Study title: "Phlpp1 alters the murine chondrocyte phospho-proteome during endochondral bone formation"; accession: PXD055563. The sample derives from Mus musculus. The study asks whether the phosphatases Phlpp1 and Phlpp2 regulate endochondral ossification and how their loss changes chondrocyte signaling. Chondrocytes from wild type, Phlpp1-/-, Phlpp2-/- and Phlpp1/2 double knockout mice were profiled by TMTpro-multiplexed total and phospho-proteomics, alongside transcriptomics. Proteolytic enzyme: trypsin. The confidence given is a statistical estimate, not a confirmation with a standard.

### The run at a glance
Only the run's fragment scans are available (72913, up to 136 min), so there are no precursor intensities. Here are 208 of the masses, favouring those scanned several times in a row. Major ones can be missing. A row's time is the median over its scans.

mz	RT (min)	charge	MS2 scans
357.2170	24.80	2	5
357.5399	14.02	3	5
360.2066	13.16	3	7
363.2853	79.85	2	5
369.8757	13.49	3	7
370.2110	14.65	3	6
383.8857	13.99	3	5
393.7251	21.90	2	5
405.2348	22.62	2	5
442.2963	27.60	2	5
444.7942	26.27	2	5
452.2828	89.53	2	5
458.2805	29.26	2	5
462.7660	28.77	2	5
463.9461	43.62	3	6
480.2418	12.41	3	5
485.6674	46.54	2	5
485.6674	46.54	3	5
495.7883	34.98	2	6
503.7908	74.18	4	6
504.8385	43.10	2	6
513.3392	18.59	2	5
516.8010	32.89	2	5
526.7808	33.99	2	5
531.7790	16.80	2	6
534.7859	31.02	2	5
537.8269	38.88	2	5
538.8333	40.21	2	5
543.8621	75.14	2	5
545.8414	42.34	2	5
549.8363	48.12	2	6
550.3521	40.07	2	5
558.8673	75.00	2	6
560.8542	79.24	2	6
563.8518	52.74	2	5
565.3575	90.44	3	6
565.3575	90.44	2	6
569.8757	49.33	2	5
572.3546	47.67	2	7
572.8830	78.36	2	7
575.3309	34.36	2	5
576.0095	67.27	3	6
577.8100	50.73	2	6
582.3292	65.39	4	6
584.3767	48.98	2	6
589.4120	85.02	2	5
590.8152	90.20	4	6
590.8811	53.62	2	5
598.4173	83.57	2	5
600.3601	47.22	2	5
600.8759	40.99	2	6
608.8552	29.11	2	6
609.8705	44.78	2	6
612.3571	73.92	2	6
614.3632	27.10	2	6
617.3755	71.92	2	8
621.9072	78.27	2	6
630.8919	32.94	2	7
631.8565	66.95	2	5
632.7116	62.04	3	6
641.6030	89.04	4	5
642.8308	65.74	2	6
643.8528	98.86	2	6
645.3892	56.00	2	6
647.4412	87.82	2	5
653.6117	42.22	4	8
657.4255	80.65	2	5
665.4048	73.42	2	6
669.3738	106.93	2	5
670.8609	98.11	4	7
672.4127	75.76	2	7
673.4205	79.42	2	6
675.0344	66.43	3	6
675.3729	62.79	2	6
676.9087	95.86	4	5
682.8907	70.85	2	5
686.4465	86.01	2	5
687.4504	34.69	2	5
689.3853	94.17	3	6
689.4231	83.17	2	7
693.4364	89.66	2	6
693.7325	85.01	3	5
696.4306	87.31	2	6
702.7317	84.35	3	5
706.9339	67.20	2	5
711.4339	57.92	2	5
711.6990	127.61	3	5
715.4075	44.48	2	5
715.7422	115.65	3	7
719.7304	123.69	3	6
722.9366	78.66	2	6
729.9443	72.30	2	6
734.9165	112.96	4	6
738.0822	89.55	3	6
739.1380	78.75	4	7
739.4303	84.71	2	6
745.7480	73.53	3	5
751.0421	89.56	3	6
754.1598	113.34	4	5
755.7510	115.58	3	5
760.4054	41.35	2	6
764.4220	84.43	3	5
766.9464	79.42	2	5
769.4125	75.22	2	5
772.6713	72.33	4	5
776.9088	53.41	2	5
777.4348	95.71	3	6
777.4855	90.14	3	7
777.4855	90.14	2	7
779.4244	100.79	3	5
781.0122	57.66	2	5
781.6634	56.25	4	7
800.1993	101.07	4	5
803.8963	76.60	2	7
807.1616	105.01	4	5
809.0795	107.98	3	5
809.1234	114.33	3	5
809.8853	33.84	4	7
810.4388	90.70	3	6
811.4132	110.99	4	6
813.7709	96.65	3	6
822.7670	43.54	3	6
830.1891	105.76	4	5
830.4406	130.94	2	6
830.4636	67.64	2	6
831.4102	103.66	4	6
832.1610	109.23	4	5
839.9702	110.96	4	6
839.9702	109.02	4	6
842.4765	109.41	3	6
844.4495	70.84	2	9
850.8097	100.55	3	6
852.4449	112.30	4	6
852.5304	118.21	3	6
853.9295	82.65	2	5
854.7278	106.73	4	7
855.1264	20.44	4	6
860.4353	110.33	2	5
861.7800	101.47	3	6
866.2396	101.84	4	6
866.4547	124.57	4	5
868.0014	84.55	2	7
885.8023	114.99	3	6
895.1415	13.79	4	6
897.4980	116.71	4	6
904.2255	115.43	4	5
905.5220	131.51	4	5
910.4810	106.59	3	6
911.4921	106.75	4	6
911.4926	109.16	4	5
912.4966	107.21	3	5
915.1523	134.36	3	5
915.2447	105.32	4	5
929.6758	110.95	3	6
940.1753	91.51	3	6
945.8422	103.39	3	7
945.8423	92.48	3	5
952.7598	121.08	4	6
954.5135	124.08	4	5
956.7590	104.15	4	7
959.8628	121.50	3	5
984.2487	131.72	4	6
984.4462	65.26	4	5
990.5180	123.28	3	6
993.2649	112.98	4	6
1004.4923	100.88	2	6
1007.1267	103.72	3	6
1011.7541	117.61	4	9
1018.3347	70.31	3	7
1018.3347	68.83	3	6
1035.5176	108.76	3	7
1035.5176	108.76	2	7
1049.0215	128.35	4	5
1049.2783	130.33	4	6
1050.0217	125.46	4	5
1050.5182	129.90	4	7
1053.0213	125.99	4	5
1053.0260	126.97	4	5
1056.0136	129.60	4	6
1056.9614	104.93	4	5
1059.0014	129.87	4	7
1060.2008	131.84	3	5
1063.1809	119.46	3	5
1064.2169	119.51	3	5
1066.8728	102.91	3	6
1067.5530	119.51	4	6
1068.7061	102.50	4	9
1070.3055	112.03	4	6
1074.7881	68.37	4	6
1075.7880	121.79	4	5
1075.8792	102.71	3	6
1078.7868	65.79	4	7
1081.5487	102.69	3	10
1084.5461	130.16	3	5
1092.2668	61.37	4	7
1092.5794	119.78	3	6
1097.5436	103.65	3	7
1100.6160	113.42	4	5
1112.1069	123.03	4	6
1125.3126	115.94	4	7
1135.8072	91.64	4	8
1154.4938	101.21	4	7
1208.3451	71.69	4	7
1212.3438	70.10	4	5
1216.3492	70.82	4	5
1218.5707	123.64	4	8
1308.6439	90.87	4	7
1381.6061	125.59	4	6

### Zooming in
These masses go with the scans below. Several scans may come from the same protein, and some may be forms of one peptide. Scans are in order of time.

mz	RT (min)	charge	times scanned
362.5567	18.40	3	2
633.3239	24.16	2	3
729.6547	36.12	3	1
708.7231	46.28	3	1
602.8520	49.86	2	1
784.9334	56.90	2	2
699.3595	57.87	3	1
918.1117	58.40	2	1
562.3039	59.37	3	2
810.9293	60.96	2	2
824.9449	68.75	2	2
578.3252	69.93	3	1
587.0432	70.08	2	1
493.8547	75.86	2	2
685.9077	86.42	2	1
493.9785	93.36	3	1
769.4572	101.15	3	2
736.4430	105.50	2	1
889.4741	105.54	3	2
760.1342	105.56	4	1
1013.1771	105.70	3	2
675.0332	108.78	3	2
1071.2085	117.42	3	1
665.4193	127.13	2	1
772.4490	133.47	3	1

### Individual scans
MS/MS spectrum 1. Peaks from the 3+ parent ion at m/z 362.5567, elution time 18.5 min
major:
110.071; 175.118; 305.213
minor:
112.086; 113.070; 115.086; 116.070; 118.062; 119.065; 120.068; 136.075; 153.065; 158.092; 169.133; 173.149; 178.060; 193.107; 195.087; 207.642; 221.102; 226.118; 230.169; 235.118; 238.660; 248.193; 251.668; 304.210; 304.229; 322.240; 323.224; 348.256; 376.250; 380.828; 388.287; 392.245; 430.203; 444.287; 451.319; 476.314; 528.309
Candidate peptides: unidentified

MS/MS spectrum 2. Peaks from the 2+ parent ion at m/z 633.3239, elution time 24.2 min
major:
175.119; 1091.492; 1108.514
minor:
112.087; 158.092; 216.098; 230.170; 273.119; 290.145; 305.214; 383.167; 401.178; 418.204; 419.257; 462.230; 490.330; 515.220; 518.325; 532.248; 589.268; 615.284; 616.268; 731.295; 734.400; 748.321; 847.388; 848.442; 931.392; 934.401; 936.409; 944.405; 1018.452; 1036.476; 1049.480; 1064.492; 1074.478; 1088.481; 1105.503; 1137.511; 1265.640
Candidate peptides:
  (tmtpro)-NVDTNQDR: very high
Source protein: Nucleobindin-1 (Nucb1, Q02819)
Ion assignments:
mz,ion
175.119,y1
290.145,y2
418.204,y3
532.248,y4
748.321,y6
847.388,y7
419.257,b1
518.325,b2
734.400,b4
848.442,b5
158.092,y1-NH3
273.119,y2-NH3
401.178,y3-NH3
515.220,y4-NH3
615.284,y5-H2O
616.268,y5-NH3
731.295,y6-NH3
490.330,a2
1265.640,precursor
112.087,immonium R-NH3
305.214,tag ion

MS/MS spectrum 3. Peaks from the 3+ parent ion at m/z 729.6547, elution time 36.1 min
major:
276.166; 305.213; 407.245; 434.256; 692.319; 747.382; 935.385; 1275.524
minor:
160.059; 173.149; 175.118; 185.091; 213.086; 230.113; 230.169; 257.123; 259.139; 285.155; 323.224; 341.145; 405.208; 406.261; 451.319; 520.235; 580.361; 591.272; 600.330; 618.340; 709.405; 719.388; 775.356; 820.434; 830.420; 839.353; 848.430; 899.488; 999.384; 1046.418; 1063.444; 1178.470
Candidate peptides:
  (tmtpro)-EPSETPDQC(cam)M(ox)TADETR: very high
Source protein: CD44 antigen (Cd44, P15379)
Ion assignments:
mz,ion
175.118,y1
276.166,y2
405.208,y3
520.235,y4
591.272,y5
692.319,y6
839.353,y7
999.384,y8
434.256,b1
618.340,b3
747.382,b4
848.430,b5
259.139,y2-NH3
775.356,y7-CH4SO
935.385,y8-CH4SO
1063.444,y9-CH4SO
1178.470,y10-CH4SO
1275.524,y11-CH4SO
600.330,b3-H2O
830.420,b5-H2O
406.261,a1
719.388,a4
820.434,a5
185.091,int. PS
213.086,int. PD
341.145,int. PDQ
305.213,tag ion

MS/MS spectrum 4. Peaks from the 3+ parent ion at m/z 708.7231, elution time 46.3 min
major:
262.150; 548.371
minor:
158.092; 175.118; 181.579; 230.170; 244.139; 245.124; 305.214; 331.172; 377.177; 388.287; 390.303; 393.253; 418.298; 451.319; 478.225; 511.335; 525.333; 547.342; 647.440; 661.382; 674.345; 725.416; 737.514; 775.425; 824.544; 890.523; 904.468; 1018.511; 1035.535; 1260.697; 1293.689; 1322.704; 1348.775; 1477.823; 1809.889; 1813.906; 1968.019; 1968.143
Candidate peptides:
  (tmtpro)-LENNENK(tmtpro)PVTN(deam)SR: very high
Source protein: YTH domain-containing family protein 2 (Ythdf2, Q91YT7)
Ion assignments:
mz,ion
175.118,y1
262.150,y2
377.177,y3
478.225,y4
674.345,y6
418.298,b1
547.342,b2
661.382,b3
775.425,b4
904.468,b5
1018.511,b6
158.092,y1-NH3
244.139,y2-H2O
245.124,y2-NH3
390.303,a1
305.214,tag ion

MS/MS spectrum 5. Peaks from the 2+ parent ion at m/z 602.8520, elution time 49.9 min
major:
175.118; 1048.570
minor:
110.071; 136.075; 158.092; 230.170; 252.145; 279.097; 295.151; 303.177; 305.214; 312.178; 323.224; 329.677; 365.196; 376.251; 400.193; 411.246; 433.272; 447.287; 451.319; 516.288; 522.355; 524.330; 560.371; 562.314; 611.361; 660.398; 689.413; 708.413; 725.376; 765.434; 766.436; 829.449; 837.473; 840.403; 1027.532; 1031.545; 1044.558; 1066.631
Candidate peptides:
  (tmtpro)-AAIEVNAGR: very high
Source protein: Actin filament-associated protein 1 (Afap1, Q80YS6)
Ion assignments:
mz,ion
175.118,y1
303.177,y3
516.288,y5
829.449,y8
376.251,b1
447.287,b2
560.371,b3
689.413,b4
158.092,y1-NH3
400.193,y4-NH3
305.214,tag ion
Another precursor seems to contribute: (tmtpro)-QEYDEAGPSIVHR [z=3] - y2 312.178, y3 411.246, y4 524.330, b2 562.314, y5 611.361, y6 708.413, b3 725.376, y7 765.434, b4 840.403

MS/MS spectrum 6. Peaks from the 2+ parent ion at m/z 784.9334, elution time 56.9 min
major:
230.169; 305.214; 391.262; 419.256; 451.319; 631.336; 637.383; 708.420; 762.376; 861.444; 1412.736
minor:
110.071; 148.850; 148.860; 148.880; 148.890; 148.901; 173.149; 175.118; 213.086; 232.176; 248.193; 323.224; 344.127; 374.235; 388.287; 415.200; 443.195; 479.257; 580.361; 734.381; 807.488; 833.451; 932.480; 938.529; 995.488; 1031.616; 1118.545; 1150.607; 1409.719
Candidate peptides:
  (tmtpro)-NPDMVAGEK(tmtpro): very high
Source protein: Eukaryotic translation initiation factor 2 subunit 2 (Eif2s2, Q99L45)
Ion assignments:
mz,ion
451.319,y1
580.361,y2
637.383,y3
708.420,y4
807.488,y5
938.529,y6
1150.607,y8
419.256,b1
631.336,b3
762.376,b4
861.444,b5
932.480,b6
1118.545,b8
391.262,a1
734.381,a4
833.451,a5
213.086,int. PD
344.127,int. PDM
443.195,int. PDMV
305.214,tag ion

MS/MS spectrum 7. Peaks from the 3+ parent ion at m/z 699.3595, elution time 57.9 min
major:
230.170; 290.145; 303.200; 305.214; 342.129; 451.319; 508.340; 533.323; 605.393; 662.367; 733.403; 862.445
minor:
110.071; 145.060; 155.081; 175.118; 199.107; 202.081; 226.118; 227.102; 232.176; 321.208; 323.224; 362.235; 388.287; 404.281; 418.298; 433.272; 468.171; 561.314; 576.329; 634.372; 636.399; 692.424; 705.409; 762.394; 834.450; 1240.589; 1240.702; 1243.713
Candidate peptides:
  (tmtpro)-LDEAEPEDSGGSPGK(tmtpro): very high
Source protein: Cholesin (Chlsn, Q9CXL3)
Ion assignments:
mz,ion
451.319,y1
508.340,y2
605.393,y3
303.200,y3^2
692.424,y4
418.298,b1
533.323,b2
662.367,b3
733.403,b4
862.445,b5
634.372,a3
705.409,a4
834.450,a5
145.060,int. SG
155.081,int. PG
199.107,int. EP-CO
202.081,int. SGG
227.102,int. EP
342.129,int. PED
305.214,tag ion

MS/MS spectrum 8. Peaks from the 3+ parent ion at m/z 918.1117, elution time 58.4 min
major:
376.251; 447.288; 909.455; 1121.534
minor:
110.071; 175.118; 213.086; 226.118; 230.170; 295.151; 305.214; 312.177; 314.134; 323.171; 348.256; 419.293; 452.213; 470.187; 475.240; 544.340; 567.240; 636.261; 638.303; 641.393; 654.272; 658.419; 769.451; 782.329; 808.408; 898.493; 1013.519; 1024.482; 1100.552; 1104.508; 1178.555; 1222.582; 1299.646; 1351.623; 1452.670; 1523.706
Candidate peptides:
  (tmtpro)-AAPPQEDSQATETPDTGLYYHR with an M+1 precursor: very high
Source protein: Nucleobindin-1 (Nucb1, Q02819)
Ion assignments:
mz,ion
175.118,y1
312.177,y2
475.240,y3
638.303,y4
808.408,y6
909.455,y7
1024.482,y8
1121.534,y9
1222.582,y10
1351.623,y11
1452.670,y12
1523.706,y13
376.251,b1
447.288,b2
544.340,b3
641.393,b4
769.451,b5
898.493,b6
1013.519,b7
1100.552,b8
1299.646,b10
295.151,y2-NH3
348.256,a1
419.293,a2
213.086,int. PD
226.118,int. PQ
314.134,int. TPD
323.171,int. PPQ
452.213,int. PPQE
470.187,int. PQED
567.240,int. PPQED
654.272,int. PPQEDS
110.071,immonium H
305.214,tag ion

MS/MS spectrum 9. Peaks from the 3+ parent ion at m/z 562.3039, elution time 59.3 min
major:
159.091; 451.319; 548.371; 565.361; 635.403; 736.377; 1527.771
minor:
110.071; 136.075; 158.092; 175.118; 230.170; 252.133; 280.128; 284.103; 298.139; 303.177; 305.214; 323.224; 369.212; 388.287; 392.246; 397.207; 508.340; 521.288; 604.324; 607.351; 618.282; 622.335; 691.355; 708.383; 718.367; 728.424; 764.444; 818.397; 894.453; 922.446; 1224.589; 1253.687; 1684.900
Candidate peptides:
  (tmtpro)-RYLESLGEEQR with an M+1 precursor: moderate
Source protein: Nucleobindin-1 (Nucb1, Q02819), if the peptide is right
Ion assignments:
mz,ion
175.118,y1
303.177,y2
618.282,y5
818.397,y7
158.092,y1-NH3
607.351,b2-NH3
136.075,immonium Y
305.214,tag ion

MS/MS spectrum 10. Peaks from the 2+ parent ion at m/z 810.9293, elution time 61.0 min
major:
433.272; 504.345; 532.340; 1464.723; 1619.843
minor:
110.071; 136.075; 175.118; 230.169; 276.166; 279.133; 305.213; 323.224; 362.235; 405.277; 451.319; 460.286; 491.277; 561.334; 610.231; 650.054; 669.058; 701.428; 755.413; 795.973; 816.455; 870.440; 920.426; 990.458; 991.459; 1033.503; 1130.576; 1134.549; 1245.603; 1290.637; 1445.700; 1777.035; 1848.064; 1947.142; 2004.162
Candidate peptides:
  (tmtpro)-ADAGGEDAILQTR: high
Source protein: Ubiquitin-like-conjugating enzyme ATG3 (Atg3, Q9CPX6)
Ion assignments:
mz,ion
175.118,y1
276.166,y2
701.428,y6
816.455,y7
1130.576,y11
1245.603,y12
491.277,b2
920.426,b7
991.459,b8
305.213,tag ion

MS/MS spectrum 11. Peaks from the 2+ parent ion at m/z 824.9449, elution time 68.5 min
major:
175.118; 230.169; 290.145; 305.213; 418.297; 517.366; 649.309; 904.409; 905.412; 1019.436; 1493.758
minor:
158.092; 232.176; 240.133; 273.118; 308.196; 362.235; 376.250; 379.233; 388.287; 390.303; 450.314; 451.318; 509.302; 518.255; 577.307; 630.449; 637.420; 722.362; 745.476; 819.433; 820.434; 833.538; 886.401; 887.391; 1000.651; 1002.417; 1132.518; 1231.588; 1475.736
Candidate peptides:
  (tmtpro)-LVIN(deam)GGNGTVEDR: very high
Source protein: CD44 antigen (Cd44, P15379)
Ion assignments:
mz,ion
175.118,y1
290.145,y2
518.255,y4
904.409,y9
1019.436,y10
1132.518,y11
1231.588,y12
418.297,b1
517.366,b2
630.449,b3
745.476,b4
158.092,y1-NH3
273.118,y2-NH3
886.401,y9-H2O
887.391,y9-NH3
1002.417,y10-NH3
390.303,a1
305.213,tag ion

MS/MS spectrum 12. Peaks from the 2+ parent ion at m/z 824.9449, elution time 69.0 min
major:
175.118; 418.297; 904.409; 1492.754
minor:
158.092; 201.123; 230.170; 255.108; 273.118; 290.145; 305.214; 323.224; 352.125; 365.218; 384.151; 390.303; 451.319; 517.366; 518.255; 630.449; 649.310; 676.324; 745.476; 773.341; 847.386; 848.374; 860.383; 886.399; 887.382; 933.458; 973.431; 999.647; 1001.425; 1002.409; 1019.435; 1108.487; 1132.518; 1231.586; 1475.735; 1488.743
Same precursor as scan 11. Recurring here: that scan's b4, y1, y2, y4, y9, y10, y11 and y12.
Candidate peptides:
  (tmtpro)-LVIN(deam)GGNGTVEDR: very high
Source protein: CD44 antigen (Cd44, P15379)
Ion assignments:
mz,ion
175.118,y1
290.145,y2
518.255,y4
676.324,y6
847.386,y8
904.409,y9
1019.435,y10
1132.518,y11
1231.586,y12
418.297,b1
517.366,b2
630.449,b3
745.476,b4
158.092,y1-NH3
273.118,y2-NH3
773.341,y7-NH3
886.399,y9-H2O
887.382,y9-NH3
1001.425,y10-H2O
1002.409,y10-NH3
390.303,a1
201.123,int. TV
305.214,tag ion

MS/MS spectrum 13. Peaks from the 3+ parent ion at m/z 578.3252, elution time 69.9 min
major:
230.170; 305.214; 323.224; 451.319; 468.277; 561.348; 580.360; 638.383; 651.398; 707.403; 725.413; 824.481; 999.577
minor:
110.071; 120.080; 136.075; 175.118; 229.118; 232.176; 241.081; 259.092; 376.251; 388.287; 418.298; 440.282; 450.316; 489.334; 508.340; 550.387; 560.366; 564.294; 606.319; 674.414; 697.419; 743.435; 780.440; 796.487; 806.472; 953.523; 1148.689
Candidate peptides:
  (tmtpro)-YIGSVEEAEK(tmtpro): very high
Source protein: Pre-mRNA-processing factor 17 (Cdc40, Q9DC48)
Ion assignments:
mz,ion
451.319,y1
580.360,y2
651.398,y3
780.440,y4
468.277,b1
638.383,b3
725.413,b4
824.481,b5
953.523,b6
707.403,b4-H2O
806.472,b5-H2O
440.282,a1
697.419,a4
796.487,a5
229.118,int. VE
241.081,int. EE-H2O
259.092,int. EE
136.075,immonium Y
305.214,tag ion

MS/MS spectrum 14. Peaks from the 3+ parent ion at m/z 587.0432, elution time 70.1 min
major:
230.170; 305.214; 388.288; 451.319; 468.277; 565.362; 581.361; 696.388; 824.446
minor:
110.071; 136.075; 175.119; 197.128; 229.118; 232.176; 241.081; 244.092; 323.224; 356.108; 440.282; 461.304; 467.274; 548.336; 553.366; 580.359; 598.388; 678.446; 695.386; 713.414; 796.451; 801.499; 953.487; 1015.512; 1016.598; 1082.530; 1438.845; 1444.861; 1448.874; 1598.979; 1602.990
Candidate peptides:
  (tmtpro)-TK(tmtpro)LDELK(tmtpro): low
Source protein: Nucleobindin-1 (Nucb1, Q02819), if the peptide is right
Ion assignments:
mz,ion
451.319,y1
581.361,precursor-NH3^3
305.214,tag ion

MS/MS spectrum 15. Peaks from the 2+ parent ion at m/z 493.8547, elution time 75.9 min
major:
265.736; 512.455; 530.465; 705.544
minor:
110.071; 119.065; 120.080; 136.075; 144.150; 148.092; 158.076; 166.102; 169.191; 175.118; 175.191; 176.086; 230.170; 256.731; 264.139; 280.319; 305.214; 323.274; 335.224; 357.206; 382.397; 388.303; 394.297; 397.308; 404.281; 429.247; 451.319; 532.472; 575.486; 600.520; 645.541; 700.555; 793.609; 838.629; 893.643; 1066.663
Candidate peptides: none found

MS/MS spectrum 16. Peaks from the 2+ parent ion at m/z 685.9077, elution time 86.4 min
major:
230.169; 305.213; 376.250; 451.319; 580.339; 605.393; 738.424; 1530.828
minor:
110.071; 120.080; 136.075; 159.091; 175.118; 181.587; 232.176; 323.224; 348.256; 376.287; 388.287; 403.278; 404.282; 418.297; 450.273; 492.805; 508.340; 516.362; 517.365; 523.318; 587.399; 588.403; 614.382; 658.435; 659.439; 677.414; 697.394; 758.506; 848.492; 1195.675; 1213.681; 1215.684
Candidate peptides:
  (tmtpro)-AFGWPGK(tmtpro): very high
Source protein: Sodium-coupled neutral amino acid transporter 4 (Slc38a4, Q8R1S9)
Ion assignments:
mz,ion
451.319,y1
508.340,y2
605.393,y3
848.492,y5
376.250,b1
523.318,b2
580.339,b3
348.256,a1
120.080,immonium F
159.091,immonium W
305.213,tag ion

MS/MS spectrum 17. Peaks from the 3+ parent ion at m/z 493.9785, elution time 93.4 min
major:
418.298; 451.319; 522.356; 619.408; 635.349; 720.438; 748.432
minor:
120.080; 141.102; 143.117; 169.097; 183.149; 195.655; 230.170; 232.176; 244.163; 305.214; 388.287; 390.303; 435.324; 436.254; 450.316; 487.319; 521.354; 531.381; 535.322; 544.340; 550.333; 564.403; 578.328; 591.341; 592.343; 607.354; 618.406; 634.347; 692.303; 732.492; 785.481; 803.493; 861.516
Candidate peptides:
  (tmtpro)-LC(cam)GILPAK(tmtpro): very high
Source protein: Nucleoplasmin-3 (Npm3, Q9CPP0)
Ion assignments:
mz,ion
451.319,y1
522.356,y2
619.408,y3
732.492,y4
418.298,b1
578.328,b2
635.349,b3
748.432,b4
861.516,b5
390.303,a1
550.333,a2
607.354,a3
720.438,a4
141.102,int. PA-CO
169.097,int. PA
305.214,tag ion

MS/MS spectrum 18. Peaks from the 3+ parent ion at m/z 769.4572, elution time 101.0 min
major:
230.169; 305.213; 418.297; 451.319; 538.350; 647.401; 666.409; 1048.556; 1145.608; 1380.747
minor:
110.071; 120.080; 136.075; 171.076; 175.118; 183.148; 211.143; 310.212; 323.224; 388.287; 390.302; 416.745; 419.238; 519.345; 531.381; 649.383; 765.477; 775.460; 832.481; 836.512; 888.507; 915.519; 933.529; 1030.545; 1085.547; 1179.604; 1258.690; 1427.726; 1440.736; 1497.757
Candidate peptides:
  (tmtpro)-ITQQGTDPLVLAVQSK(tmtpro): very high
Source protein: Actin filament-associated protein 1 (Afap1, Q80YS6)
Ion assignments:
mz,ion
451.319,y1
538.350,y2
666.409,y3
765.477,y4
836.512,y5
418.297,b1
519.345,b2
647.401,b3
775.460,b4
832.481,b5
933.529,b6
1048.556,b7
1145.608,b8
1258.690,b9
649.383,y3-NH3
915.519,b6-H2O
1030.545,b7-H2O
390.302,a1
183.148,int. PL-CO
211.143,int. PL
310.212,int. PLV
305.213,tag ion

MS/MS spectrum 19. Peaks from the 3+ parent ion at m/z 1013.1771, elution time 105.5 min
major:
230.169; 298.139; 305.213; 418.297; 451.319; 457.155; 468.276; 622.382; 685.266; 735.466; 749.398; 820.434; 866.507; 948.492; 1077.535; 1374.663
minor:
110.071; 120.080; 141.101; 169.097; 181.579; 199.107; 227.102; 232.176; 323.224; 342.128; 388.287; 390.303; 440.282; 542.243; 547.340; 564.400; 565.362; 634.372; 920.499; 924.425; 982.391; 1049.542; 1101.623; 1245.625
Candidate peptides:
  (tmtpro)-IESDAQEPAEPEDDLDIMLGNK(tmtpro): very high
Source protein: Eukaryotic translation initiation factor 2 subunit 2 (Eif2s2, Q99L45)
Ion assignments:
mz,ion
451.319,y1
565.362,y2
622.382,y3
735.466,y4
866.507,y5
418.297,b1
547.340,b2
634.372,b3
749.398,b4
820.434,b5
948.492,b6
1077.535,b7
1245.625,b9
1374.663,b10
390.303,a1
920.499,a6
1049.542,a7
141.101,int. PA-CO
169.097,int. PA
199.107,int. EP-CO
227.102,int. EP
298.139,int. EPA
342.128,int. PED
457.155,int. PEDD
685.266,int. PEDDLD
305.213,tag ion

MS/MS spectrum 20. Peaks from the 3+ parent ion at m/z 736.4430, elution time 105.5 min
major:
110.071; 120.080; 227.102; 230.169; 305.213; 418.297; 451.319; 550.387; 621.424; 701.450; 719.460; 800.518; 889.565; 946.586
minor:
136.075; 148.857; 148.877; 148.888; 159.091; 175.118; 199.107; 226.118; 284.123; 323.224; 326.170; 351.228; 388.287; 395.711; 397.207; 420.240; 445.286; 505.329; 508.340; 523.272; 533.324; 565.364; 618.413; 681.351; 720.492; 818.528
Candidate peptides:
  (tmtpro)-LSLTVAVDSAPEVAVK(tmtpro): very high
Source protein: Pre-mRNA-processing factor 17 (Cdc40, Q9DC48)
Ion assignments:
mz,ion
451.319,y1
550.387,y2
621.424,y3
720.492,y4
946.586,y6
418.297,b1
505.329,b2
618.413,b3
719.460,b4
818.528,b5
889.565,b6
701.450,b4-H2O
800.518,b5-H2O
199.107,int. PE-CO
227.102,int. PE
326.170,int. PEV
397.207,int. APEV
305.213,tag ion

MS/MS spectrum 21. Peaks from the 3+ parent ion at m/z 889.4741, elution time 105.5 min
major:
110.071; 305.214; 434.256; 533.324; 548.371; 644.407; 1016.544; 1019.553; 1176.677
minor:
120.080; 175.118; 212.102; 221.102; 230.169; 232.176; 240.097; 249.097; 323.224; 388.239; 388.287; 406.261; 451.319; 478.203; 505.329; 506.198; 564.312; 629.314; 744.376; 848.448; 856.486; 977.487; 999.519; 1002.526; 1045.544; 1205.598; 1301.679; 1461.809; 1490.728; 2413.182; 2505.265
Candidate peptides:
  (tmtpro)-EVWEELDGLDPNRFNPK(tmtpro): very high
Source protein: Nucleobindin-1 (Nucb1, Q02819)
Ion assignments:
mz,ion
451.319,y1
548.371,y2
1176.677,y7
1461.809,y10
434.256,b1
533.324,b2
848.448,b4
977.487,b5
1205.598,b7
1490.728,b10
644.407,y3-H2O
406.261,a1
505.329,a2
629.314,int. PNRFN
120.080,immonium F
305.214,tag ion

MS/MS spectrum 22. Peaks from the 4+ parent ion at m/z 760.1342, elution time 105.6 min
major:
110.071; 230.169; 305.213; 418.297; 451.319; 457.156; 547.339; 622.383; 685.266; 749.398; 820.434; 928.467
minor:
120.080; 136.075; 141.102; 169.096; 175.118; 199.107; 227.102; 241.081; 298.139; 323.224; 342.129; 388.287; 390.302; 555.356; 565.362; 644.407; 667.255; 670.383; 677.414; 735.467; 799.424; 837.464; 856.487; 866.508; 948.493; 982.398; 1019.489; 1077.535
Same neutral mass as scan 19, at another charge and at about the same time. Recurring here: scan 19's b5, b6, b7, y1, y2, y3, y4 and y5.
Candidate peptides:
  (tmtpro)-IESDAQEPAEPEDDLDIMLGNK(tmtpro): very high
Source protein: Eukaryotic translation initiation factor 2 subunit 2 (Eif2s2, Q99L45)
Ion assignments:
mz,ion
451.319,y1
565.362,y2
622.383,y3
735.467,y4
866.508,y5
418.297,b1
547.339,b2
749.398,b4
820.434,b5
948.493,b6
1077.535,b7
390.302,a1
141.102,int. PA-CO
169.096,int. PA
199.107,int. EP-CO
227.102,int. EP
298.139,int. EPA
342.129,int. PED
457.156,int. PEDD
685.266,int. PEDDLD
305.213,tag ion

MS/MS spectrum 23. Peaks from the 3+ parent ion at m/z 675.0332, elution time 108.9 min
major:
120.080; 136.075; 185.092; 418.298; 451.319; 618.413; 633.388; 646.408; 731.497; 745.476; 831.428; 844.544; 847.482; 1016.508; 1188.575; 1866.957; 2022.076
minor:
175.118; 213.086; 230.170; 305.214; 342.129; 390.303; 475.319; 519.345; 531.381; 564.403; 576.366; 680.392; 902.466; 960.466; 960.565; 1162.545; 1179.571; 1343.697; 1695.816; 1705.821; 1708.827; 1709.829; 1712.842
Candidate peptides:
  (tmtpro)-IFDIDEAEEAIK(tmtpro) with a sodium ion in place of a proton (+21.982 Da) (unlocalised): low
Source protein: Eukaryotic translation initiation factor 2 subunit 2 (Eif2s2, Q99L45), if the peptide is right
Ion assignments:
mz,ion
451.319,y1
564.403,y2
1343.697,y9
418.298,b1
680.392,b3
618.413,y3-NH3
390.303,a1
120.080,immonium F
305.214,tag ion

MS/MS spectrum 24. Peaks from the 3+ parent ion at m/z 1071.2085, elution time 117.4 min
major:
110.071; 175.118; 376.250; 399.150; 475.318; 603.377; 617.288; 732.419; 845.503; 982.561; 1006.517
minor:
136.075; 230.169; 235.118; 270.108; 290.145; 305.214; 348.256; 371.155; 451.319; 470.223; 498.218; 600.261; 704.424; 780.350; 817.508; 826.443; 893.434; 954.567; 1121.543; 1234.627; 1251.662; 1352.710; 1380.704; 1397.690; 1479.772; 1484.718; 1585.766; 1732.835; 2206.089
Candidate peptides:
  (tmtpro)-AVQEIHPGDEVFTSYIDLLYPTEDR: very high
Source protein: N-lysine methyltransferase SMYD2 (Smyd2, Q8R5A0)
Ion assignments:
mz,ion
175.118,y1
290.145,y2
617.288,y5
780.350,y6
893.434,y7
1006.517,y8
1121.543,y9
1234.627,y10
1397.690,y11
1484.718,y12
1585.766,y13
1732.835,y14
376.250,b1
475.318,b2
603.377,b3
732.419,b4
845.503,b5
982.561,b6
1251.662,b9
1380.704,b10
1479.772,b11
2206.089,b17
600.261,y5-NH3
348.256,a1
704.424,a4
817.508,a5
954.567,a6
1352.710,a10
235.118,int. HP
270.108,int. PGD
399.150,int. PGDE
498.218,int. PGDEV
110.071,immonium H
136.075,immonium Y
305.214,tag ion

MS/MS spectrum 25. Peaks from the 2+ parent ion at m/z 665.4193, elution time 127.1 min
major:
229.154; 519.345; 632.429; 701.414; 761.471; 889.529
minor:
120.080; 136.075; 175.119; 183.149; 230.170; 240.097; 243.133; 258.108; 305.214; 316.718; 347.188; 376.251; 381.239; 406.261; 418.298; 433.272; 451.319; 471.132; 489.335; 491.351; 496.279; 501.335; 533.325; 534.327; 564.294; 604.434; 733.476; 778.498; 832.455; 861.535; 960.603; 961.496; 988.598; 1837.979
Candidate peptides:
  (tmtpro)-TILEQVLPI: very high
Source protein: DnaJ homolog subfamily B member 1 (Dnajb1, Q9QYJ3)
Ion assignments:
mz,ion
229.154,y2
406.261,b1
519.345,b2
632.429,b3
761.471,b4
889.529,b5
988.598,b6
501.335,b2-H2O
491.351,a2
604.434,a3
733.476,a4
861.535,a5
960.603,a6
240.097,int. EQ-H2O
243.133,int. LE
258.108,int. EQ
305.214,tag ion

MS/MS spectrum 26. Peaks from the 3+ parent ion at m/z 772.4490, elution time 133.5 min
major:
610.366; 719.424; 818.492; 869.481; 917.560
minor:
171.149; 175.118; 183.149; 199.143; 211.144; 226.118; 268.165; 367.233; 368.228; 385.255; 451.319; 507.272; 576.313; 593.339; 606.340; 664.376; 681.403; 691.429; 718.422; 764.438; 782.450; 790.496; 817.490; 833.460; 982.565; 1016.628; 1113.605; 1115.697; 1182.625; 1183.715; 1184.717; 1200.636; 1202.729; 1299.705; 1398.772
Candidate peptides:
  (tmtpro)-SDVLVVVVSMLSTAPQPIR: very high
Source protein: ADP-ribosylation factor-binding protein GGA1 (Gga1, Q8R0H9)
Ion assignments:
mz,ion
175.118,y1
385.255,y3
610.366,y5
681.403,y6
782.450,y7
869.481,y8
982.565,y9
1113.605,y10
1200.636,y11
1299.705,y12
1398.772,y13
507.272,b2
606.340,b3
719.424,b4
818.492,b5
917.560,b6
1016.628,b7
1115.697,b8
1202.729,b9
368.228,y3-NH3
593.339,y5-NH3
664.376,y6-NH3
764.438,y7-H2O
1182.625,y11-H2O
1184.717,b9-H2O
691.429,a4
790.496,a5
171.149,int. VV-CO
183.149,int. PI-CO
199.143,int. VV
211.144,int. PI
226.118,int. PQ

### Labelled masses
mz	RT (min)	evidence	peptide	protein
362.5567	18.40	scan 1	unknown	-
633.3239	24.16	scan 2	(tmtpro)-NVDTNQDR	Nucb1
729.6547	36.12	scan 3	(tmtpro)-EPSETPDQC(cam)M(ox)TADETR	Cd44
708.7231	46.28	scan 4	(tmtpro)-LENNENK(tmtpro)PVTN(deam)SR	Ythdf2
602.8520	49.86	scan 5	(tmtpro)-AAIEVNAGR	Afap1
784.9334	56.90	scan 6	(tmtpro)-NPDMVAGEK(tmtpro)	Eif2s2
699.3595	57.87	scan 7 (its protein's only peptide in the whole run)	(tmtpro)-LDEAEPEDSGGSPGK(tmtpro)	Chlsn (rests on one peptide)
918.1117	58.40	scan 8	(tmtpro)-AAPPQEDSQATETPDTGLYYHR with an M+1 precursor	Nucb1
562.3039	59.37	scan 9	(tmtpro)-RYLESLGEEQR with an M+1 precursor (uncertain)	Nucb1, if the peptide is right
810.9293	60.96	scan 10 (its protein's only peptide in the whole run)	(tmtpro)-ADAGGEDAILQTR	Atg3 (rests on one peptide)
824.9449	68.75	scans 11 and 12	(tmtpro)-LVIN(deam)GGNGTVEDR	Cd44
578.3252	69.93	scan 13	(tmtpro)-YIGSVEEAEK(tmtpro)	Cdc40
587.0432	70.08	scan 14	(tmtpro)-TK(tmtpro)LDELK(tmtpro) (uncertain)	Nucb1, if the peptide is right
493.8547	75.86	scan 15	unknown	-
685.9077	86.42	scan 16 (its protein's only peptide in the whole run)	(tmtpro)-AFGWPGK(tmtpro)	Slc38a4 (rests on one peptide)
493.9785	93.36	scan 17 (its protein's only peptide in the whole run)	(tmtpro)-LC(cam)GILPAK(tmtpro)	Npm3 (rests on one peptide)
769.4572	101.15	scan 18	(tmtpro)-ITQQGTDPLVLAVQSK(tmtpro)	Afap1
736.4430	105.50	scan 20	(tmtpro)-LSLTVAVDSAPEVAVK(tmtpro)	Cdc40
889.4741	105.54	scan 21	(tmtpro)-EVWEELDGLDPNRFNPK(tmtpro)	Nucb1
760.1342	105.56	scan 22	(tmtpro)-IESDAQEPAEPEDDLDIMLGNK(tmtpro)	Eif2s2
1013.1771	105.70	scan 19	(tmtpro)-IESDAQEPAEPEDDLDIMLGNK(tmtpro)	Eif2s2
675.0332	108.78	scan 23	(tmtpro)-IFDIDEAEEAIK(tmtpro), carrying a sodium ion in place of a proton (+21.982 Da) at an undetermined site (only a guess)	Eif2s2, if the peptide is right
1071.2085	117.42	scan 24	(tmtpro)-AVQEIHPGDEVFTSYIDLLYPTEDR	Smyd2
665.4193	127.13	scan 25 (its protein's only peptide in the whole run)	(tmtpro)-TILEQVLPI	Dnajb1 (rests on one peptide)
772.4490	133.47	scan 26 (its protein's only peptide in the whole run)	(tmtpro)-SDVLVVVVSMLSTAPQPIR	Gga1 (rests on one peptide)

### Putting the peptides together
- Scans 2, 8 and 21: 3 peptides of Nucleobindin-1 (Nucb1, Q02819). These scans cover residues 31-52, 229-245 and 302-309 of its 459 residues. Scans 9 and 14 may belong here too.
- Scans 3, 11 and 12: 2 peptides of CD44 antigen (Cd44, P15379). These scans cover residues 718-730 and 752-767 of its 778 residues.
- Scans 5 and 18: 2 peptides of Actin filament-associated protein 1 (Afap1, Q80YS6). These scans cover residues 218-233 and 598-606 of its 731 residues.
- Scans 6, 19 and 22: 2 peptides of Eukaryotic translation initiation factor 2 subunit 2 (Eif2s2, Q99L45). These scans cover residues 103-124 and 189-197 of its 331 residues. Scan 23 may belong here too.
- Scans 13 and 20: 2 peptides of Pre-mRNA-processing factor 17 (Cdc40, Q9DC48). These scans cover residues 48-63 and 152-161 of its 579 residues.